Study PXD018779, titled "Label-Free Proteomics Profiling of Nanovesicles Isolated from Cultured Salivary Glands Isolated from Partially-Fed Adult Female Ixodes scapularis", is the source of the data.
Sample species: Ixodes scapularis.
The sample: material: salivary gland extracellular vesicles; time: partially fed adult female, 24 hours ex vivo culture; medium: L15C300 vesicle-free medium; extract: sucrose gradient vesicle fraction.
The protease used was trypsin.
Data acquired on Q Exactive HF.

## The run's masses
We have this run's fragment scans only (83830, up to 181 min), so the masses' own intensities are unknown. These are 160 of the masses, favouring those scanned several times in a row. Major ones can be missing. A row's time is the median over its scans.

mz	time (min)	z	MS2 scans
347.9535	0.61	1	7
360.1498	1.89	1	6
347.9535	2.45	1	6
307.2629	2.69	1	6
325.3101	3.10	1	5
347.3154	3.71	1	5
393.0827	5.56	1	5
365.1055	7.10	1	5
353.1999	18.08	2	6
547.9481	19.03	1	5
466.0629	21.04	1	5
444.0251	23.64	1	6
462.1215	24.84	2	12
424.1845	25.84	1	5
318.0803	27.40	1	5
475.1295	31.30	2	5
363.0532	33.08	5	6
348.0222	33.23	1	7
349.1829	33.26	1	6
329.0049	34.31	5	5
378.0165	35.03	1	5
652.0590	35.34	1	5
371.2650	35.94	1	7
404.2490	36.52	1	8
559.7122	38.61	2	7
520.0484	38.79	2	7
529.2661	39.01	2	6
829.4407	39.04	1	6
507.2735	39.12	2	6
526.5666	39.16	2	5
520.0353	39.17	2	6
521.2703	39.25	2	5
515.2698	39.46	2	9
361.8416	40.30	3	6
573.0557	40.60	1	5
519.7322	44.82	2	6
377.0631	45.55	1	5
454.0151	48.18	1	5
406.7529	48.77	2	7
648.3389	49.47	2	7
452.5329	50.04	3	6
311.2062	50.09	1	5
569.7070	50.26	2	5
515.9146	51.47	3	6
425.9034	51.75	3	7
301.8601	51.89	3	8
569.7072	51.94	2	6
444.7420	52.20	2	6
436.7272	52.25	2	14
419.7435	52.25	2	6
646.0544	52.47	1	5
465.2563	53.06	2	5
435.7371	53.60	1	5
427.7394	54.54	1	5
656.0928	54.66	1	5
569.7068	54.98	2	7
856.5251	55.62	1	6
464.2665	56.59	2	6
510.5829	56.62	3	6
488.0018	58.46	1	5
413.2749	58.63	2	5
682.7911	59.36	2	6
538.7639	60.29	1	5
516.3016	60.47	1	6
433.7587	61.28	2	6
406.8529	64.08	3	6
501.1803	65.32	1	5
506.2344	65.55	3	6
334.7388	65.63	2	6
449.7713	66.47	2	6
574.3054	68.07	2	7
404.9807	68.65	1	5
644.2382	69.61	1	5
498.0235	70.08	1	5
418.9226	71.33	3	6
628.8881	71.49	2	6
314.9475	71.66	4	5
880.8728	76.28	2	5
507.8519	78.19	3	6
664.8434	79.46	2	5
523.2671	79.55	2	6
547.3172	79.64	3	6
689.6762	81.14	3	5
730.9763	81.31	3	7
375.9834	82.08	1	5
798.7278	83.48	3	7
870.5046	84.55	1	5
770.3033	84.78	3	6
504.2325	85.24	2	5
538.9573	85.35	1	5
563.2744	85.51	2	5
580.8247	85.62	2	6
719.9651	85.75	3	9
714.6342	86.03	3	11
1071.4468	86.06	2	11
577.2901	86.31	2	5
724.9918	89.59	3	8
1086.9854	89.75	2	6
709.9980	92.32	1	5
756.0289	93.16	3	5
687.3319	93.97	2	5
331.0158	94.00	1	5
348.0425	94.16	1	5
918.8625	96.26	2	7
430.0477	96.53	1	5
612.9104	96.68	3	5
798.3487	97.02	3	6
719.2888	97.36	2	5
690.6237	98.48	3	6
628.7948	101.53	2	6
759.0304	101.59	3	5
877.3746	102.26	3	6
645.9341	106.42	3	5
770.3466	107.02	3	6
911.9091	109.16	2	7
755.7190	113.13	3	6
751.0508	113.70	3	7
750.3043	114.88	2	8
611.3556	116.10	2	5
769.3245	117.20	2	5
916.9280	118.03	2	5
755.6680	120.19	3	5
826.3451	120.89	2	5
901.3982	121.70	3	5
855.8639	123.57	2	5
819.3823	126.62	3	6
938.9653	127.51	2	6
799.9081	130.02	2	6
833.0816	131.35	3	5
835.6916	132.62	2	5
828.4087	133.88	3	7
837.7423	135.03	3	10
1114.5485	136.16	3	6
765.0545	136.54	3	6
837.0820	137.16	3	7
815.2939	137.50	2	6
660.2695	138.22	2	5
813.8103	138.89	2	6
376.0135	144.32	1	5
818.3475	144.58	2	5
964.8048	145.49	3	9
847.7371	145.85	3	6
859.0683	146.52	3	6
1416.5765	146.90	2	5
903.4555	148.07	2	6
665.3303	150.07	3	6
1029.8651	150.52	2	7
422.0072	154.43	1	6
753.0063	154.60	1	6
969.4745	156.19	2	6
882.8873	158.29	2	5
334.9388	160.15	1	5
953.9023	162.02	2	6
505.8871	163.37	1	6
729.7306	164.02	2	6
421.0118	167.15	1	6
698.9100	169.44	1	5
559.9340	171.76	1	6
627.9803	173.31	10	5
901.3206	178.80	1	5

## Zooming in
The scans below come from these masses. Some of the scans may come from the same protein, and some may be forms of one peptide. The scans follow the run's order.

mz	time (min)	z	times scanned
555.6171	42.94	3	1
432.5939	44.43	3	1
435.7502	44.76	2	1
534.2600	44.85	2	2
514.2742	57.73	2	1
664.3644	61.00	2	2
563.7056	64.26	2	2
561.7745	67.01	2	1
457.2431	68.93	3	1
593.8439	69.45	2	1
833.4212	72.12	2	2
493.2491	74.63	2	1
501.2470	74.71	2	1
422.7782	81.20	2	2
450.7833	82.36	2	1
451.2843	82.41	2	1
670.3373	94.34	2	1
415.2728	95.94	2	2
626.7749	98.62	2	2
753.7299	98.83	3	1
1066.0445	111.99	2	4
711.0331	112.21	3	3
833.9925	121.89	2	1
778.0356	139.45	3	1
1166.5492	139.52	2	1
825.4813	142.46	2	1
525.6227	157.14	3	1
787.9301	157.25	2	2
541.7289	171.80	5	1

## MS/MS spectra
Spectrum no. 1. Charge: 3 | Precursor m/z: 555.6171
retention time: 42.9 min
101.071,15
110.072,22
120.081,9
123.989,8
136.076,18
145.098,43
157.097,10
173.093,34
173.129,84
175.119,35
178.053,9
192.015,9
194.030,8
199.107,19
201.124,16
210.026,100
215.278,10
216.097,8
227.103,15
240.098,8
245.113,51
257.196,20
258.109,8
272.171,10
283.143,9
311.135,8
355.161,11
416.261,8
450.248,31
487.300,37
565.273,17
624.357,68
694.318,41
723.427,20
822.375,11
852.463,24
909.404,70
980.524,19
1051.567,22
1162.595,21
Best match: TASPEQAQEVHAQLR
ID confidence: confident, 99%
Peaks accounted for:
  624.357 y5
  145.098 a2
  487.300 y4
  175.119 y1
  173.093 b2
  450.248 internal-HAQL
  852.463 y7
  110.072 immonium H
  1051.567 y9
  1162.595 y10-NH3
  723.427 y6
  980.524 y8
  101.071 immonium Q
  355.161 internal-PEQ
  416.261 y3

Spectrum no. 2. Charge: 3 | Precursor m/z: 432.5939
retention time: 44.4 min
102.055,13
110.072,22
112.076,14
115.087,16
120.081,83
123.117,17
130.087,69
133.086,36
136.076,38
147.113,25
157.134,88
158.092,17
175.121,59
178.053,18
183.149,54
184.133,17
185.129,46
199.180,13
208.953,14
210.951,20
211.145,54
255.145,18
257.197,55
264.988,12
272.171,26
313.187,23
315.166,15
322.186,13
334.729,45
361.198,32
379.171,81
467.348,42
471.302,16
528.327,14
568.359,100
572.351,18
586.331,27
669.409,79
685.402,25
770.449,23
Best match: TTPLITPTAKPR
ID confidence: confident, 99%
Peaks accounted for:
  669.409 y6
  175.121 y1
  272.171 y2
  770.449 y7
  572.351 y5
  255.145 y2-NH3
  158.092 y1-NH3
  471.302 y4

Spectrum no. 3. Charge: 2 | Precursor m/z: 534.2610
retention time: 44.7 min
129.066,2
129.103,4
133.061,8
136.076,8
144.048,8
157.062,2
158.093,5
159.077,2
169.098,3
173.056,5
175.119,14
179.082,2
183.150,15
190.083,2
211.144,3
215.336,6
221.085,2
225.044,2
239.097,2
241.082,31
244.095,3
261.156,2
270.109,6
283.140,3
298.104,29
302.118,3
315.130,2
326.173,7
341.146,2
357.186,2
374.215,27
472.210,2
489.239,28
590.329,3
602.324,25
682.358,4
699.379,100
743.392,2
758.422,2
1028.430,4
Best match: (pyro)-QEGAPLDQAR
ID confidence: confident, 99%
Peaks accounted for:
  699.379 y6
  241.082 b2
  298.104 b3
  489.239 y4
  374.215 y3
  602.324 y5
  183.150 internal-PL-CO
  175.119 y1
  326.173 internal-PLD
  270.109 a3
  158.093 y1-NH3
  682.358 y6-NH3
  169.098 internal-AP
  244.095 internal-DQ
  211.144 internal-PL
  129.066 internal-GA
  315.130 internal-DQA
  357.186 y3-NH3

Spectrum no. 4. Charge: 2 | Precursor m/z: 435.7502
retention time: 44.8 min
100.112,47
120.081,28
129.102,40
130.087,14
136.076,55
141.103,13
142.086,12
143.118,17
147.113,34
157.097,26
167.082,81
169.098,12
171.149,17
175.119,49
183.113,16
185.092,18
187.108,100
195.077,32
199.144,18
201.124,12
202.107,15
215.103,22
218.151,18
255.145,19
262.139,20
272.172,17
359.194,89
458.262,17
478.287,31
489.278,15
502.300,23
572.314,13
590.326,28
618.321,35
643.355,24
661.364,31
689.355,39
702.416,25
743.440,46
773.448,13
Best match: DVVVVPDK
ID confidence: fairly confident, 85%
Peaks accounted for:
  187.108 a2
  359.194 y3
  129.102 y1-H2O
  147.113 y1
  215.103 b2
  262.139 y2
  458.262 y4
  130.087 y1-NH3

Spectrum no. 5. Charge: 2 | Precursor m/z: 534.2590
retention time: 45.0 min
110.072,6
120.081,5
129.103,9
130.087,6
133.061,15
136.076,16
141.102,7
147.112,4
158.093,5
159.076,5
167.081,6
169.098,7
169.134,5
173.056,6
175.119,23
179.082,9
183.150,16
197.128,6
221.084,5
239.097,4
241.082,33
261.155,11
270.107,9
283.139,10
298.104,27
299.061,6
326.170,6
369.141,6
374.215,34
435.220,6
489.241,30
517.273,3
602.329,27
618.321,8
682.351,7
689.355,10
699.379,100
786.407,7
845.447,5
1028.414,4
The same precursor as scan 3 and at about the same time. The peaks in common include that scan's b2, b3, y1, y3, y4, y5 and y6.
Best match: (pyro)-QEGAPLDQAR
ID confidence: confident, 99%
Peaks accounted for:
  699.379 y6
  374.215 y3
  241.082 b2
  489.241 y4
  602.329 y5
  298.104 b3
  175.119 y1
  270.107 a3
  169.098 internal-AP
  682.351 y6-NH3
  141.102 internal-AP-CO
  326.170 internal-PLD
  369.141 b4
  158.093 y1-NH3

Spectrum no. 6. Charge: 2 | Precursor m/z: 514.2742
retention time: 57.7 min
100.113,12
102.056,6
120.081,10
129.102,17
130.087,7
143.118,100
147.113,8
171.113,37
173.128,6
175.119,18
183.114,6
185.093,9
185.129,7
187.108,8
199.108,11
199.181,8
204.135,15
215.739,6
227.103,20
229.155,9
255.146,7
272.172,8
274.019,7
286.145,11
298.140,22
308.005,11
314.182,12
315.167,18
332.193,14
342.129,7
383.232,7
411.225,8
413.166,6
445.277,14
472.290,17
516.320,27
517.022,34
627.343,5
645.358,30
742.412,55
Best match: GLDPEALQGK
ID confidence: confident, 99%
Peaks accounted for:
  143.118 a2
  742.412 y7
  171.113 b2
  645.358 y6
  516.320 y5
  298.140 internal-PEA
  227.103 internal-PE
  315.167 y3-NH3
  129.102 y1-H2O
  204.135 y2
  332.193 y3
  445.277 y4
  314.182 y3-H2O
  199.108 internal-PE-CO
  187.108 y2-NH3
  147.113 y1
  411.225 internal-PEAL
  130.087 y1-NH3
  342.129 internal-DPE
  185.129 internal-AL
  102.056 immonium E
  413.166 internal-DPEA
  627.343 y6-H2O

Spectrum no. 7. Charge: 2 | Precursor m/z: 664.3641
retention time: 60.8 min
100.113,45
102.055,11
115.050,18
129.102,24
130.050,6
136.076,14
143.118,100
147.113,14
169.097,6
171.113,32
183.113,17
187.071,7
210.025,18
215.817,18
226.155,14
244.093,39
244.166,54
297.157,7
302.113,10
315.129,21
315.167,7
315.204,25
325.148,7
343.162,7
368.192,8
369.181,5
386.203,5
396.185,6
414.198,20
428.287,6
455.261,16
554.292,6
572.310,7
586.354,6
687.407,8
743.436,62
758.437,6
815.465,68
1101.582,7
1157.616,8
Best match: AVGGEVGATSALAPK
ID confidence: confident, 99%
Peaks accounted for:
  143.118 a2
  815.465 y9
  244.166 y2
  244.093 internal-GGE
  171.113 b2
  315.204 y3
  129.102 y1-H2O
  414.198 b5
  115.050 internal-GG
  147.113 y1
  226.155 y2-H2O
  102.055 immonium E
  687.407 y7
  1157.616 y13
  343.162 internal-VGGE
  187.071 internal-GE
  428.287 y4
  758.437 y8
  169.097 internal-AP
  396.185 b5-H2O
  586.354 y6
  386.203 a5

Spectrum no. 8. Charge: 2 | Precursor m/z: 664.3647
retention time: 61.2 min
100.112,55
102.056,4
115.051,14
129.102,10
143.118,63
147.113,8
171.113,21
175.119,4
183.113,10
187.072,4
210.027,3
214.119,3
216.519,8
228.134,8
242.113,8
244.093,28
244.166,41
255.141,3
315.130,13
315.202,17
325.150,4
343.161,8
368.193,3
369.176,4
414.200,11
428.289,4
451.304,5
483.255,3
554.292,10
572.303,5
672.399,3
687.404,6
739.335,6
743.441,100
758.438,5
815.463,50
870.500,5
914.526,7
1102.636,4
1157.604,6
Same precursor as scan 7 and at about the same time. Recurring here: scan 7's y1, y2, y3, y4, y7, y8, y9 and y13.
Best match: AVGGEVGATSALAPK
ID confidence: confident, 99%
Peaks accounted for:
  143.118 a2
  815.463 y9
  244.166 y2
  244.093 internal-GGE
  171.113 b2
  315.202 y3
  115.051 internal-GG
  414.200 b5
  129.102 y1-H2O
  343.161 internal-VGGE
  228.134 b3
  147.113 y1
  914.526 y10
  1157.604 y13
  687.404 y7
  758.438 y8
  102.056 immonium E
  428.289 y4
  187.072 internal-GE
  214.119 internal-VGG

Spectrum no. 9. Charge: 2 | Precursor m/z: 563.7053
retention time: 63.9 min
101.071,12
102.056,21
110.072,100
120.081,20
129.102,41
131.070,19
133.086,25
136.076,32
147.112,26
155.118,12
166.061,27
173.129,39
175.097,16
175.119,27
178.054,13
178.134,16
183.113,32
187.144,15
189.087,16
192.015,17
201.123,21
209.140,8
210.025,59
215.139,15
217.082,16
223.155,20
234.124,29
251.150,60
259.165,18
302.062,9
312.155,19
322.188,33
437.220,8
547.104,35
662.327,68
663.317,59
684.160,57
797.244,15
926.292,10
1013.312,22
Best match: not identified

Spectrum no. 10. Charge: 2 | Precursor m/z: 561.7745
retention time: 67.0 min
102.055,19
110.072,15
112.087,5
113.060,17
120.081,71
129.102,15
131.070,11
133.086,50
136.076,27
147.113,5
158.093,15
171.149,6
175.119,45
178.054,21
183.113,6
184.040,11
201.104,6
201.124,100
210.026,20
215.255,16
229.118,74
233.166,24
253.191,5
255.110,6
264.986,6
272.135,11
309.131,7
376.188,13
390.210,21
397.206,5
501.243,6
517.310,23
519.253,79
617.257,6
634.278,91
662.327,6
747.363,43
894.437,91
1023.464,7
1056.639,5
Best match: VEFLDETNR
ID confidence: confident, 99%
Peaks accounted for:
  201.124 a2
  894.437 y7
  634.278 y5
  519.253 y4
  229.118 b2
  120.081 immonium F
  175.119 y1
  747.363 y6
  390.210 y3
  102.055 immonium E
  158.093 y1-NH3
  376.188 b3
  272.135 y2-NH3
  309.131 y5-NH3++
  617.257 y5-NH3
  501.243 y4-H2O
  112.087 immonium R-NH3

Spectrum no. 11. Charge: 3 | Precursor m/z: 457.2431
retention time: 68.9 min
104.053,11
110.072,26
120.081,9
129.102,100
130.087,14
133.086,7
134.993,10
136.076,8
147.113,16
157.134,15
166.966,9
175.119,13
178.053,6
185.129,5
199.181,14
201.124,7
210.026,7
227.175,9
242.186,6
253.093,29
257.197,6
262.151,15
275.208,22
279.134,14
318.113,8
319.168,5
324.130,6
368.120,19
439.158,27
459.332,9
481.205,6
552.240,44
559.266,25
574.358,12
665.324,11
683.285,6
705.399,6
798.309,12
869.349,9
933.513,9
Best match: LADHDIMDAIKK
ID confidence: confident, 99%
Peaks accounted for:
  129.102 y1-H2O
  552.240 b5
  439.158 internal-ADHD
  110.072 immonium H
  275.208 y2
  368.120 internal-DHD
  147.113 y1
  157.134 a2
  130.087 y1-NH3
  574.358 y5
  665.324 b6
  104.053 immonium M
  459.332 y4
  933.513 y8
  318.113 internal-MDA
  257.197 y2-H2O
  324.130 internal-ADH
  705.399 y6
  481.205 internal-DHDI
  185.129 b2

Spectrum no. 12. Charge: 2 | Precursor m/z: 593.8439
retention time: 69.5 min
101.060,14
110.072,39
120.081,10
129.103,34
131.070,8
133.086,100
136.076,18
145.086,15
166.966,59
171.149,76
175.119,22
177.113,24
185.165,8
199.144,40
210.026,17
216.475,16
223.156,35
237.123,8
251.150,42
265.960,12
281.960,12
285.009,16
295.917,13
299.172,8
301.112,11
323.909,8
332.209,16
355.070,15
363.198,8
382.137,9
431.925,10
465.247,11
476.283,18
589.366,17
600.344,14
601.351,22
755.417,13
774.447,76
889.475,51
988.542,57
Best match: VVVDGQLITSR
ID confidence: confident, 99%
Peaks accounted for:
  171.149 a2
  774.447 y7
  988.542 y9
  889.475 y8
  199.144 b2
  175.119 y1
  476.283 y4
  589.366 y5
  301.112 internal-DGQ
  363.198 y3
  299.172 internal-GQL

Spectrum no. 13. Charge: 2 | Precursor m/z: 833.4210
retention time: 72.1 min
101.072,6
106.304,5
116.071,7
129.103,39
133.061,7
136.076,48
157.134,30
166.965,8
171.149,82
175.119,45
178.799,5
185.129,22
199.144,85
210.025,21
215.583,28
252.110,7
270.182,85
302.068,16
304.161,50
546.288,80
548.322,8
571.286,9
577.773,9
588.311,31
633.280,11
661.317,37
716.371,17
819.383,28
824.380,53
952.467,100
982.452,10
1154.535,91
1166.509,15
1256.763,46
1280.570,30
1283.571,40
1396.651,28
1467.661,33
Best match: VVALESDKYDLEER
ID confidence: confident, 99%
Peaks accounted for:
  952.467 y7
  1154.535 y9
  270.182 b3
  199.144 b2
  171.149 a2
  546.288 y4
  824.380 y6
  304.161 y2
  136.076 immonium Y
  175.119 y1
  1283.571 y10
  661.317 y5
  157.134 internal-AL-CO
  1396.651 y11
  185.129 internal-AL
  633.280 y10-H2O++
  577.773 y9++

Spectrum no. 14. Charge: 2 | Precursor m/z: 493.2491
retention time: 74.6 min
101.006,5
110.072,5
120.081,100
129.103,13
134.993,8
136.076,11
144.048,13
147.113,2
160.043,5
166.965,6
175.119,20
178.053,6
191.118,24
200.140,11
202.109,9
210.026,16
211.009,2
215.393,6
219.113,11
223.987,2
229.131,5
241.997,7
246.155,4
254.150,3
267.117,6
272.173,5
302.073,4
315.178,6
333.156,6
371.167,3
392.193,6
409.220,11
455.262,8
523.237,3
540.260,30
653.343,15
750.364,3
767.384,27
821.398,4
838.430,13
Best match: FANIMYAR
ID confidence: confident, 99%
Peaks accounted for:
  120.081 immonium F
  540.260 y4
  767.384 y6
  191.118 a2
  175.119 y1
  653.343 y5
  838.430 y7
  219.113 b2
  409.220 y3
  136.076 immonium Y
  392.193 y3-NH3
  333.156 b3
  229.131 y2-NH3
  246.155 y2
  821.398 y7-NH3
  750.364 y6-NH3
  523.237 y4-NH3

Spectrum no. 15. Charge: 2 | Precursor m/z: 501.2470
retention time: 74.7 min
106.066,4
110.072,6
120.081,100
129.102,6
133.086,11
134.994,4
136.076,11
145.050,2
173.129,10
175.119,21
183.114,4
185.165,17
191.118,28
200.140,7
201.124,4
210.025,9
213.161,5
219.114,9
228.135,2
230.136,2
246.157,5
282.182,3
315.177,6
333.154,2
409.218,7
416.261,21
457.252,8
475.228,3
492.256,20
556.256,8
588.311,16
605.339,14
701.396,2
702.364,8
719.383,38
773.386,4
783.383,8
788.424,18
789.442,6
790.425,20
Relative to scan 14, this peptide measures about 16.00 Da heavier. The peaks in common include scan 14's b2, b3, y1, y2 and y3. Moved by the same mass: that scan's y4 to 556.256, y6 to 783.383.
Best match: FANIM(ox)YAR
ID confidence: confident, 99%
Peaks accounted for:
  120.081 immonium F
  719.383 y6-CH4SO
  191.118 a2
  175.119 y1
  790.425 y7-CH4SO
  492.256 y4-CH4SO
  605.339 y5-CH4SO
  136.076 immonium Y
  219.114 b2
  783.383 y6
  556.256 y4
  409.218 y3
  200.140 internal-NI-CO
  246.157 y2
  228.135 internal-NI
  333.154 b3

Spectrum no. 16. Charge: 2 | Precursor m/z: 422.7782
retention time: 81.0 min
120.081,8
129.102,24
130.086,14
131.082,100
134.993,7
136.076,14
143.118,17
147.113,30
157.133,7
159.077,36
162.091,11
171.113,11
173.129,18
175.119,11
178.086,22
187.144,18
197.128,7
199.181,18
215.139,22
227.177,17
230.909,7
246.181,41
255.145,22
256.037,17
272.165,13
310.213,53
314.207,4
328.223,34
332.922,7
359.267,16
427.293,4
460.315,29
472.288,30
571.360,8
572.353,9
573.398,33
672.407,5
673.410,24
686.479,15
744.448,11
Best match: SALLTIVK
ID confidence: confident, 99%
Peaks accounted for:
  131.082 a2
  310.213 internal-LLT-H2O
  246.181 y2
  159.077 b2
  328.223 internal-LLT
  573.398 y5
  147.113 y1
  460.315 y4
  129.102 y1-H2O
  215.139 internal-LT
  199.181 internal-LL-CO
  187.144 internal-LT-CO
  227.177 internal-LL
  359.267 y3
  686.479 y6
  130.086 y1-NH3
  197.128 internal-LT-H2O
  427.293 internal-LTIV
  314.207 internal-TIV

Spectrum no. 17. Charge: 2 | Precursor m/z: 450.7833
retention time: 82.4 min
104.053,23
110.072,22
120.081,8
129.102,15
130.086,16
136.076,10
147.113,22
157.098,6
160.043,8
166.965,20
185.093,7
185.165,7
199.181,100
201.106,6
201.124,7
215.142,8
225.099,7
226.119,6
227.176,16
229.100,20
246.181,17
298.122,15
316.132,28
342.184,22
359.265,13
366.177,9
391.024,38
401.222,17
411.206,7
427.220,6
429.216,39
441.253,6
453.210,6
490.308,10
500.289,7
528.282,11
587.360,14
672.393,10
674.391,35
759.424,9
Best match: LISPMLVK
ID confidence: confident, 99%
Peaks accounted for:
  199.181 a2
  429.216 internal-ISPM
  674.391 y6
  316.132 internal-SPM
  104.053 immonium M
  147.113 y1
  342.184 internal-PML
  229.100 internal-PM
  246.181 y2
  227.176 b2
  130.086 y1-NH3
  129.102 y1-H2O
  298.122 internal-SPM-H2O
  587.360 y5
  359.265 y3
  490.308 y4
  185.093 internal-SP
  201.124 internal-IS
  157.098 internal-SP-CO
  201.106 internal-PM-CO
  441.253 internal-PMLV

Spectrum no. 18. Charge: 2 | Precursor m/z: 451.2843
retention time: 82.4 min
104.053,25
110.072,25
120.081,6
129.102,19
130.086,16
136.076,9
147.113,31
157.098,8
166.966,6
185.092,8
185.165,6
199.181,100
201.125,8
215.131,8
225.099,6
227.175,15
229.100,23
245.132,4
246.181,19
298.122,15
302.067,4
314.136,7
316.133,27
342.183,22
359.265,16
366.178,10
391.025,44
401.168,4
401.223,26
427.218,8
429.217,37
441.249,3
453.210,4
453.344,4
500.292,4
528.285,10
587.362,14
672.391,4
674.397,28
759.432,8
Best match: LISPMLVK with an M+1 precursor
ID confidence: confident, 98%
Peaks accounted for:
  199.181 a2
  429.217 internal-ISPM
  147.113 y1
  674.397 y6
  316.133 internal-SPM
  104.053 immonium M
  229.100 internal-PM
  342.183 internal-PML
  129.102 y1-H2O
  246.181 y2
  359.265 y3
  130.086 y1-NH3
  298.122 internal-SPM-H2O
  227.175 b2
  587.362 y5
  157.098 internal-SP-CO
  201.125 internal-IS
  185.092 internal-SP
  245.132 internal-ML

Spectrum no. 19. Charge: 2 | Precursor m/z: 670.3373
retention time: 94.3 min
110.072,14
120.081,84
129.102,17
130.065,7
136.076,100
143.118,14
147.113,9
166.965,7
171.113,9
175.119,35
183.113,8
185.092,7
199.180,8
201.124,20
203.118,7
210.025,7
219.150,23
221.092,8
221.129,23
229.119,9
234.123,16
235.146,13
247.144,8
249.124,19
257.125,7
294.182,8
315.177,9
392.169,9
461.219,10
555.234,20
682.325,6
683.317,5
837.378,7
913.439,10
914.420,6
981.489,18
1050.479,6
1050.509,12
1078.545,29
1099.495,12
Best match: NFPSLVQYSER
ID confidence: fairly confident, 90%
Peaks accounted for:
  136.076 immonium Y
  120.081 immonium F
  175.119 y1
  1078.545 y9
  201.124 internal-SL
  981.489 y8
  234.123 a2
  183.113 internal-SL-H2O
  185.092 internal-PS
  682.325 y5

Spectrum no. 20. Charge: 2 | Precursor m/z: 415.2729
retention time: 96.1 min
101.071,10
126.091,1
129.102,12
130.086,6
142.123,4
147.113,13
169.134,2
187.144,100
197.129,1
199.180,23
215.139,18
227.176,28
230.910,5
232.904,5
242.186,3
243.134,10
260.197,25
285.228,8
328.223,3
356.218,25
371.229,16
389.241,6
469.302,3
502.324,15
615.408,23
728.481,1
Best match: TLLLELK
ID confidence: confident, 99%
Peaks accounted for:
  187.144 a2
  227.176 internal-LL
  260.197 y2
  356.218 internal-LLE
  615.408 y5
  199.180 internal-LL-CO
  215.139 b2
  371.229 y3-H2O
  502.324 y4
  147.113 y1
  129.102 y1-H2O
  243.134 internal-LE
  130.086 y1-NH3
  389.241 y3
  242.186 y2-H2O
  469.302 internal-LLLE
  328.223 b3
  197.129 b2-H2O

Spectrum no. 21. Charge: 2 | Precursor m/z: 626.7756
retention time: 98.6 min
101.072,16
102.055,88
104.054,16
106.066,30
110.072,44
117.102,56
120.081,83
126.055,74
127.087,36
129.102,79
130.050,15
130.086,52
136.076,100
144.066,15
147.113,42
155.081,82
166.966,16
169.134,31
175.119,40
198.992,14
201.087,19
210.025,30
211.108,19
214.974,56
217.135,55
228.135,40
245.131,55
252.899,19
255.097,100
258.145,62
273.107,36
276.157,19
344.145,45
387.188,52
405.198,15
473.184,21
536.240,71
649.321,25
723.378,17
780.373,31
Best match: (ac)-TEAEMLMEEK
ID confidence: confident, 99%
Peaks accounted for:
  255.097 b2-H2O
  102.055 immonium E
  129.102 y1-H2O
  536.240 y4
  258.145 y2-H2O
  387.188 y3-H2O
  130.086 y1-NH3
  344.145 b3
  147.113 y1
  273.107 b2
  780.373 y6
  649.321 y5
  473.184 b4
  276.157 y2
  104.054 immonium M
  144.066 b1
  405.198 y3

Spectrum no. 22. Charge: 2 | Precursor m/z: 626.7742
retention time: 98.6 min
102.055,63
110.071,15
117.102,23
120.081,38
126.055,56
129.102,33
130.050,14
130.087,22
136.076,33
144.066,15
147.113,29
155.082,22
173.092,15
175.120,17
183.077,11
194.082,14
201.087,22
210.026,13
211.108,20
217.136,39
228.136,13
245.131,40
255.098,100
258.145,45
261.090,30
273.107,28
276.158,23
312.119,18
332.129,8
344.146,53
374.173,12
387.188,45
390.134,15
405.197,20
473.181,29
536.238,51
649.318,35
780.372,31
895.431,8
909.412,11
Same precursor as scan 21 and at about the same time. Recurring here: scan 21's b3, b4, y1, y2, y3, y4, y5 and y6.
Best match: (ac)-TEAEMLMEEK
ID confidence: confident, 99%
Peaks accounted for:
  255.098 b2-H2O
  102.055 immonium E
  344.146 b3
  536.238 y4
  258.145 y2-H2O
  387.188 y3-H2O
  245.131 internal-ML
  217.136 internal-ML-CO
  649.318 y5
  129.102 y1-H2O
  780.372 y6
  261.090 internal-EM
  147.113 y1
  473.181 b4
  273.107 b2
  276.158 y2
  130.087 y1-NH3
  201.087 internal-EA
  405.197 y3
  390.134 internal-MEE
  173.092 internal-EA-CO
  144.066 b1
  374.173 internal-EML
  183.077 internal-EA-H2O
  909.412 y7
  332.129 internal-AEM

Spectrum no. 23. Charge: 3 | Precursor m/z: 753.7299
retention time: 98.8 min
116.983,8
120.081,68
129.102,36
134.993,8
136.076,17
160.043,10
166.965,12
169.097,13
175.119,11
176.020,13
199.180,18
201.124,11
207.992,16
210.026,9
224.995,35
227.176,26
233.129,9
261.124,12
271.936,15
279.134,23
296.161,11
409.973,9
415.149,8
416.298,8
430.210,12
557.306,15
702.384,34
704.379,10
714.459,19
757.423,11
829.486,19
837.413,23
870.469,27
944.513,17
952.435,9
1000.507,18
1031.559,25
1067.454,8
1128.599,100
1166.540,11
Best match: (ac)-ASIKPYPAFNPSDDAQVLRK
ID confidence: fairly confident, 90%
Peaks accounted for:
  1128.599 y10
  120.081 immonium F
  129.102 y1-H2O
  702.384 b6
  870.469 b8
  714.459 y6
  829.486 y7
  1000.507 b9-NH3
  136.076 immonium Y
  944.513 y8
  169.097 internal-PA
  261.124 internal-PY
  430.210 internal-PAFN
  201.124 internal-SI
  296.161 b3-H2O
  233.129 internal-PY-CO
  416.298 y3

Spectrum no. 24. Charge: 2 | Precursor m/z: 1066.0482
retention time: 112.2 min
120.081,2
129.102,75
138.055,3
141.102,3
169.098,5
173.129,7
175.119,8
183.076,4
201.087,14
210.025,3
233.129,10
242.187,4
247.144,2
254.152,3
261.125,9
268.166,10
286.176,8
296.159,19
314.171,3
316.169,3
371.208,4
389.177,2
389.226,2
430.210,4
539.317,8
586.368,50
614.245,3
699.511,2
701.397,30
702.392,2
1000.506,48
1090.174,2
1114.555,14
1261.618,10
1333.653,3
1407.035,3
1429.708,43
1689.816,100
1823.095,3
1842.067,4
Against scan 23, this peptide measures about 128.09 Da lighter. Shifted by that mass: scan 23's y6 to 586.368 (y5 here), y7 to 701.397 (y6 here), y10 to 1000.506 (y9 here).
Best match: (ac)-ASIKPYPAFNPSDDAQVLR
ID confidence: confident, 99%
Peaks accounted for:
  1689.816 y15
  586.368 y5
  1000.506 y9
  1429.708 y13
  701.397 y6
  296.159 b3-H2O
  1114.555 y10
  201.087 b2
  1261.618 y11
  233.129 internal-PY-CO
  261.125 internal-PY
  539.317 b5
  286.176 a3
  175.119 y1
  169.098 internal-PA
  430.210 internal-PAFN
  183.076 b2-H2O
  242.187 internal-IK
  141.102 internal-PA-CO
  314.171 b3
  614.245 internal-PSDDAQ
  120.081 immonium F

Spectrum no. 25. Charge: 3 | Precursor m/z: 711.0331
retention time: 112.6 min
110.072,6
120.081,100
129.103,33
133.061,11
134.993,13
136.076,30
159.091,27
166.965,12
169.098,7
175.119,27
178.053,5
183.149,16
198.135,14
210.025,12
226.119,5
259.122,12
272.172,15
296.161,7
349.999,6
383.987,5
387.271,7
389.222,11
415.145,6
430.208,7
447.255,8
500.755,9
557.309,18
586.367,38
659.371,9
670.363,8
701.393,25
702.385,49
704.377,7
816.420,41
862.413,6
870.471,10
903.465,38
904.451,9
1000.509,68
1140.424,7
Same neutral mass as scan 24, at another charge and at about the same time. Shared peaks include that scan's y1, y5, y6 and y9.
Best match: (ac)-ASIKPYPAFNPSDDAQVLR
ID confidence: confident, 99%
Peaks accounted for:
  120.081 immonium F
  1000.509 y9
  702.385 b6
  816.420 y7
  586.367 y5
  136.076 immonium Y
  175.119 y1
  701.393 y6
  870.471 b8
  500.755 y9++
  387.271 y3
  296.161 b3-H2O
  169.098 internal-PA
  430.208 internal-PAFN
  415.145 internal-PSDD

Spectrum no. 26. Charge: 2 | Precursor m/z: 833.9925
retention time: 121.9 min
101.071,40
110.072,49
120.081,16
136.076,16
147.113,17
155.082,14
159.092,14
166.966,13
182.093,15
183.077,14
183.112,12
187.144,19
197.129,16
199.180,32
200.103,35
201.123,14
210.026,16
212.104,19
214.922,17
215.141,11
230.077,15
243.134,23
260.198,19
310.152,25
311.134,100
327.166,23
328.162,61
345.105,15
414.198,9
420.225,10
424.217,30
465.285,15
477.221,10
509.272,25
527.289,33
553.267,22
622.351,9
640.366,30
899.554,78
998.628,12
Best match: QAQIEVVPSASALIIK
ID confidence: fairly confident, 85%
Peaks accounted for:
  311.134 b3-NH3
  899.554 y9
  328.162 b3
  101.071 a1
  200.103 b2
  424.217 b4-NH3
  310.152 b3-H2O
  243.134 internal-IE
  553.267 b5-NH3
  260.198 y2
  147.113 y1
  197.129 internal-VP
  182.093 b2-H2O
  183.077 b2-NH3
  998.628 y10
  215.141 internal-IE-CO
  414.198 internal-PSASA

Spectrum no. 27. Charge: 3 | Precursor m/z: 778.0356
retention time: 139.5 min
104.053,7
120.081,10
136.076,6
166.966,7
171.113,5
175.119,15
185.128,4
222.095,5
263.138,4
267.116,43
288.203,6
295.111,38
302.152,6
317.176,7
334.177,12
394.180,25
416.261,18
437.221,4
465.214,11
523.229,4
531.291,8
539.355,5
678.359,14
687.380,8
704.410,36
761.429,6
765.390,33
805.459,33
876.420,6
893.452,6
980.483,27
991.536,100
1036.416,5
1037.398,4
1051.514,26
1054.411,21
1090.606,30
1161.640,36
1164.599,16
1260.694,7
Best match: MGTDESTFNAILASQSFDQLR with an M+1 precursor
ID confidence: confident, 99%
Peaks accounted for:
  765.390 y6
  980.483 y8
  1051.514 y9
  1054.411 b10
  416.261 y3
  1164.599 y10
  175.119 y1
  678.359 y5
  120.081 immonium F
  531.291 y4
  104.053 immonium M
  288.203 y2
  893.452 y7
  876.420 y7-NH3
  1036.416 b10-H2O
  1037.398 b10-NH3

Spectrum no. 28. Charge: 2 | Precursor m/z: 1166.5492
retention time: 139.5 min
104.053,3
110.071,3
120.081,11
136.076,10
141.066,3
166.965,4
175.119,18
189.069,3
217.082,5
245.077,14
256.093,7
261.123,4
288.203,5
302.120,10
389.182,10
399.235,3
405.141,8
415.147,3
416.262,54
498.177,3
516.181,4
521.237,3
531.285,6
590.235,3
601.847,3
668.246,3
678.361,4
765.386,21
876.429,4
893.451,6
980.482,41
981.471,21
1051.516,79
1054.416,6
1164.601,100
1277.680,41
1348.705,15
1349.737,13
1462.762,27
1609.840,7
Best match: MGTDESTFNAILASQSFDQLR with an M+1 precursor
ID confidence: confident, 99%
Peaks accounted for:
  1164.601 y10
  1051.516 y9
  416.262 y3
  1277.680 y11
  980.482 y8
  1462.762 y13
  765.386 y6
  175.119 y1
  1348.705 y12
  245.077 internal-DE
  120.081 immonium F
  405.141 b4
  1609.840 y14
  893.451 y7
  1054.416 b10
  531.285 y4
  288.203 y2
  217.082 internal-TD
  876.429 y7-NH3
  678.361 y5
  516.181 b5-H2O
  189.069 b2
  399.235 y3-NH3
  104.053 immonium M

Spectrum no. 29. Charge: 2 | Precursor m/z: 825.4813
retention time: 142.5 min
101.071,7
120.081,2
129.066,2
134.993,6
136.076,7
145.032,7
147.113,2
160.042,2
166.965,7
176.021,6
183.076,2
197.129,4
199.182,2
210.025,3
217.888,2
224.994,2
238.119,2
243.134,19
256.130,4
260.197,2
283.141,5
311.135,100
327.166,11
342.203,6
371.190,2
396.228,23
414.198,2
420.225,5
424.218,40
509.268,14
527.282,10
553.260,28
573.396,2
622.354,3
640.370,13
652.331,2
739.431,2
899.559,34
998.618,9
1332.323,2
Best match: QAQ(-nh3)IEVVPSAASLIIK
ID confidence: doubtful, 25%
Also possible: Q(-nh3)AQIEVVPSAASLIIK - doubtful, 15%
Localization is not certain.
Fragments explained for the first candidate:
  311.135 b3
  424.218 b4
  899.559 y9
  553.260 b5
  243.134 internal-IE
  327.166 internal-PSAA
  527.282 internal-PSAASL
  998.618 y10
  101.071 a1
  342.203 internal-IEV
  283.141 a3
  256.130 internal-PSA
  197.129 internal-VP
  573.396 y5
  147.113 y1
  183.076 b2-NH3
  652.331 b6
  260.197 y2
  238.119 internal-PSA-H2O
  414.198 internal-PSAAS

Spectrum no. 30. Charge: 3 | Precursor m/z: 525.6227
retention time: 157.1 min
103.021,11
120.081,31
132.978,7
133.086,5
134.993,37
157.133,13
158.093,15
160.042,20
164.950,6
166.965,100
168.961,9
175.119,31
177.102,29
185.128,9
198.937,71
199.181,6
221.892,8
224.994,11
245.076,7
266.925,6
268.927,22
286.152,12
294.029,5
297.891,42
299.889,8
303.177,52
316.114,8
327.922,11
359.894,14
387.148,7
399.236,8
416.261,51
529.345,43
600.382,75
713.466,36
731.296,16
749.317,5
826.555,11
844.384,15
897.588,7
Best match: GFGTDEAAIIAILGAR
ID confidence: confident, 99%
Peaks accounted for:
  600.382 y6
  303.177 y3
  416.261 y4
  529.345 y5
  713.466 y7
  120.081 immonium F
  175.119 y1
  177.102 a2
  731.296 b8-H2O
  158.093 y1-NH3
  844.384 b9-H2O
  157.133 internal-AI-CO
  286.152 y3-NH3
  826.555 y8
  185.128 internal-AI
  316.114 internal-DEA
  399.236 y4-NH3
  897.588 y9
  387.148 internal-DEAA
  245.076 internal-DE

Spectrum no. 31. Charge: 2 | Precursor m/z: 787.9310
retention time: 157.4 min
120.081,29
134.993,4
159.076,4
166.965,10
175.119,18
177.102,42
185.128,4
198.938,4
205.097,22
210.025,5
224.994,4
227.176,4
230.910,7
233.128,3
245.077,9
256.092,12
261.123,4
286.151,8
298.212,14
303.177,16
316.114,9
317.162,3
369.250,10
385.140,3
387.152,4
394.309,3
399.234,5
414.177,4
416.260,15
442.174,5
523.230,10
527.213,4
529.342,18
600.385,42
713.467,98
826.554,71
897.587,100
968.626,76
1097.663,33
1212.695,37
The same neutral mass as scan 30, at another charge and at about the same time. Recurring here: scan 30's y1, y3, y4, y5, y6, y7, y8 and y9.
Best match: GFGTDEAAIIAILGAR
ID confidence: confident, 99%
Peaks accounted for:
  897.587 y9
  713.467 y7
  968.626 y10
  826.554 y8
  177.102 a2
  600.385 y6
  1212.695 y12
  1097.663 y11
  120.081 immonium F
  205.097 b2
  529.342 y5
  175.119 y1
  303.177 y3
  416.260 y4
  298.212 internal-AII
  369.250 internal-AAII
  316.114 internal-DEA
  245.077 internal-DE
  286.151 y3-NH3
  399.234 y4-NH3
  227.176 internal-II
  159.076 internal-GT
  185.128 internal-AI
  387.152 internal-DEAA

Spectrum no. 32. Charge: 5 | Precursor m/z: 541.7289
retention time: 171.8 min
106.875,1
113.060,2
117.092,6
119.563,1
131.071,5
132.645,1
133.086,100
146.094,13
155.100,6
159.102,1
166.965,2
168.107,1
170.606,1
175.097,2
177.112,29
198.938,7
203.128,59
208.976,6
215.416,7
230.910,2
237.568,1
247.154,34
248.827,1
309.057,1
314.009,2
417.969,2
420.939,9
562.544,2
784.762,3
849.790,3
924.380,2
Best match: unknown

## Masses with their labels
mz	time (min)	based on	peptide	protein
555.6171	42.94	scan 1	TASPEQAQEVHAQLR	Triosephosphate isomerase (A0A4D5S3E7)
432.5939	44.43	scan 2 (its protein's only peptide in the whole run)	TTPLITPTAKPR	Putative pdz domain-containing protein (A0A4D5RRB9) (rests on one peptide)
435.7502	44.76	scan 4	DVVVVPDK	Putative transcriptional regulator dj-1 (A0A4D5RTS9)
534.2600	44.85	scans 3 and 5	(pyro)-QEGAPLDQAR	Annexin (A0A4D5S1V7)
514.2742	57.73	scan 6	GLDPEALQGK	Putative troponin t skeletal muscle (A0A4D5RFN0)
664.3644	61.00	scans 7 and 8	AVGGEVGATSALAPK	Large ribosomal subunit protein uL11 (Q4PMC4)
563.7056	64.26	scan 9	no label	-
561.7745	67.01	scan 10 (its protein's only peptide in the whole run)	VEFLDETNR	Small ribosomal subunit protein eS28 (A0A4D5RWU7) (rests on one peptide)
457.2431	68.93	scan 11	LADHDIMDAIKK	Annexin (A0A4D5S1V7)
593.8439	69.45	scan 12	VVVDGQLITSR	Putative transcriptional regulator dj-1 (A0A4D5RTS9)
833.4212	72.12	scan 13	VVALESDKYDLEER	Putative troponin t skeletal muscle (A0A4D5RFN0)
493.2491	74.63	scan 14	FANIMYAR	Putative troponin t skeletal muscle (A0A4D5RFN0)
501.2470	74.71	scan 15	FANIM(ox)YAR	Putative troponin t skeletal muscle (A0A4D5RFN0)
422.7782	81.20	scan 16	SALLTIVK	Annexin (A0A4D5S1V7)
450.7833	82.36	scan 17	LISPMLVK	Putative transcriptional regulator dj-1 (A0A4D5RTS9)
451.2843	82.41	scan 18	LISPMLVK with an M+1 precursor	Putative transcriptional regulator dj-1 (A0A4D5RTS9)
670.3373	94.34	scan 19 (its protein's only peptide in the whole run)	NFPSLVQYSER	glutathione transferase (A0A4D5RR82) (rests on one peptide)
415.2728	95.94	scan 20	TLLLELK	-
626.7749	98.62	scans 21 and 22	(ac)-TEAEMLMEEK	Putative troponin t skeletal muscle (A0A4D5RFN0)
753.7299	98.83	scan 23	(ac)-ASIKPYPAFNPSDDAQVLRK	Annexin (A0A4D5S1V7)
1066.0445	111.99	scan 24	(ac)-ASIKPYPAFNPSDDAQVLR	Annexin (A0A4D5S1V7)
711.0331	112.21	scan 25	(ac)-ASIKPYPAFNPSDDAQVLR	Annexin (A0A4D5S1V7)
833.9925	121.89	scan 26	QAQIEVVPSASALIIK	-
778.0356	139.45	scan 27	MGTDESTFNAILASQSFDQLR with an M+1 precursor	Annexin (A0A4D5S1V7)
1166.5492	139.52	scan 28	MGTDESTFNAILASQSFDQLR with an M+1 precursor	Annexin (A0A4D5S1V7)
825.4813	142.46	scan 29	QAQ(-nh3)IEVVPSAASLIIK (only a guess)	Large ribosomal subunit protein uL11 (Q4PMC4), if the peptide is right
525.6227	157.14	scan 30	GFGTDEAAIIAILGAR	Annexin (A0A4D5S1V7)
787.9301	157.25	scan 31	GFGTDEAAIIAILGAR	Annexin (A0A4D5S1V7)
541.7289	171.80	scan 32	no label	-

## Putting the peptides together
- Scans 3, 5, 11, 16, 23, 24, 25, 27, 28, 30 and 31: 7 peptides of Annexin (A0A4D5S1V7). These scans cover residues 2-21, 25-40, 157-166, 182-202, 211-222 and 230-237 of its 314 residues.
- Scans 4, 12, 17 and 18: 3 peptides of Putative transcriptional regulator dj-1 (A0A4D5RTS9). These scans cover residues 5-12, 101-111 and 136-143 of its 144 residues.
- Scans 6, 13, 14, 15, 21 and 22: 4 peptides of Putative troponin t skeletal muscle (A0A4D5RFN0). These scans cover residues 2-11, 140-147, 193-206 and 233-242 of its 393 residues.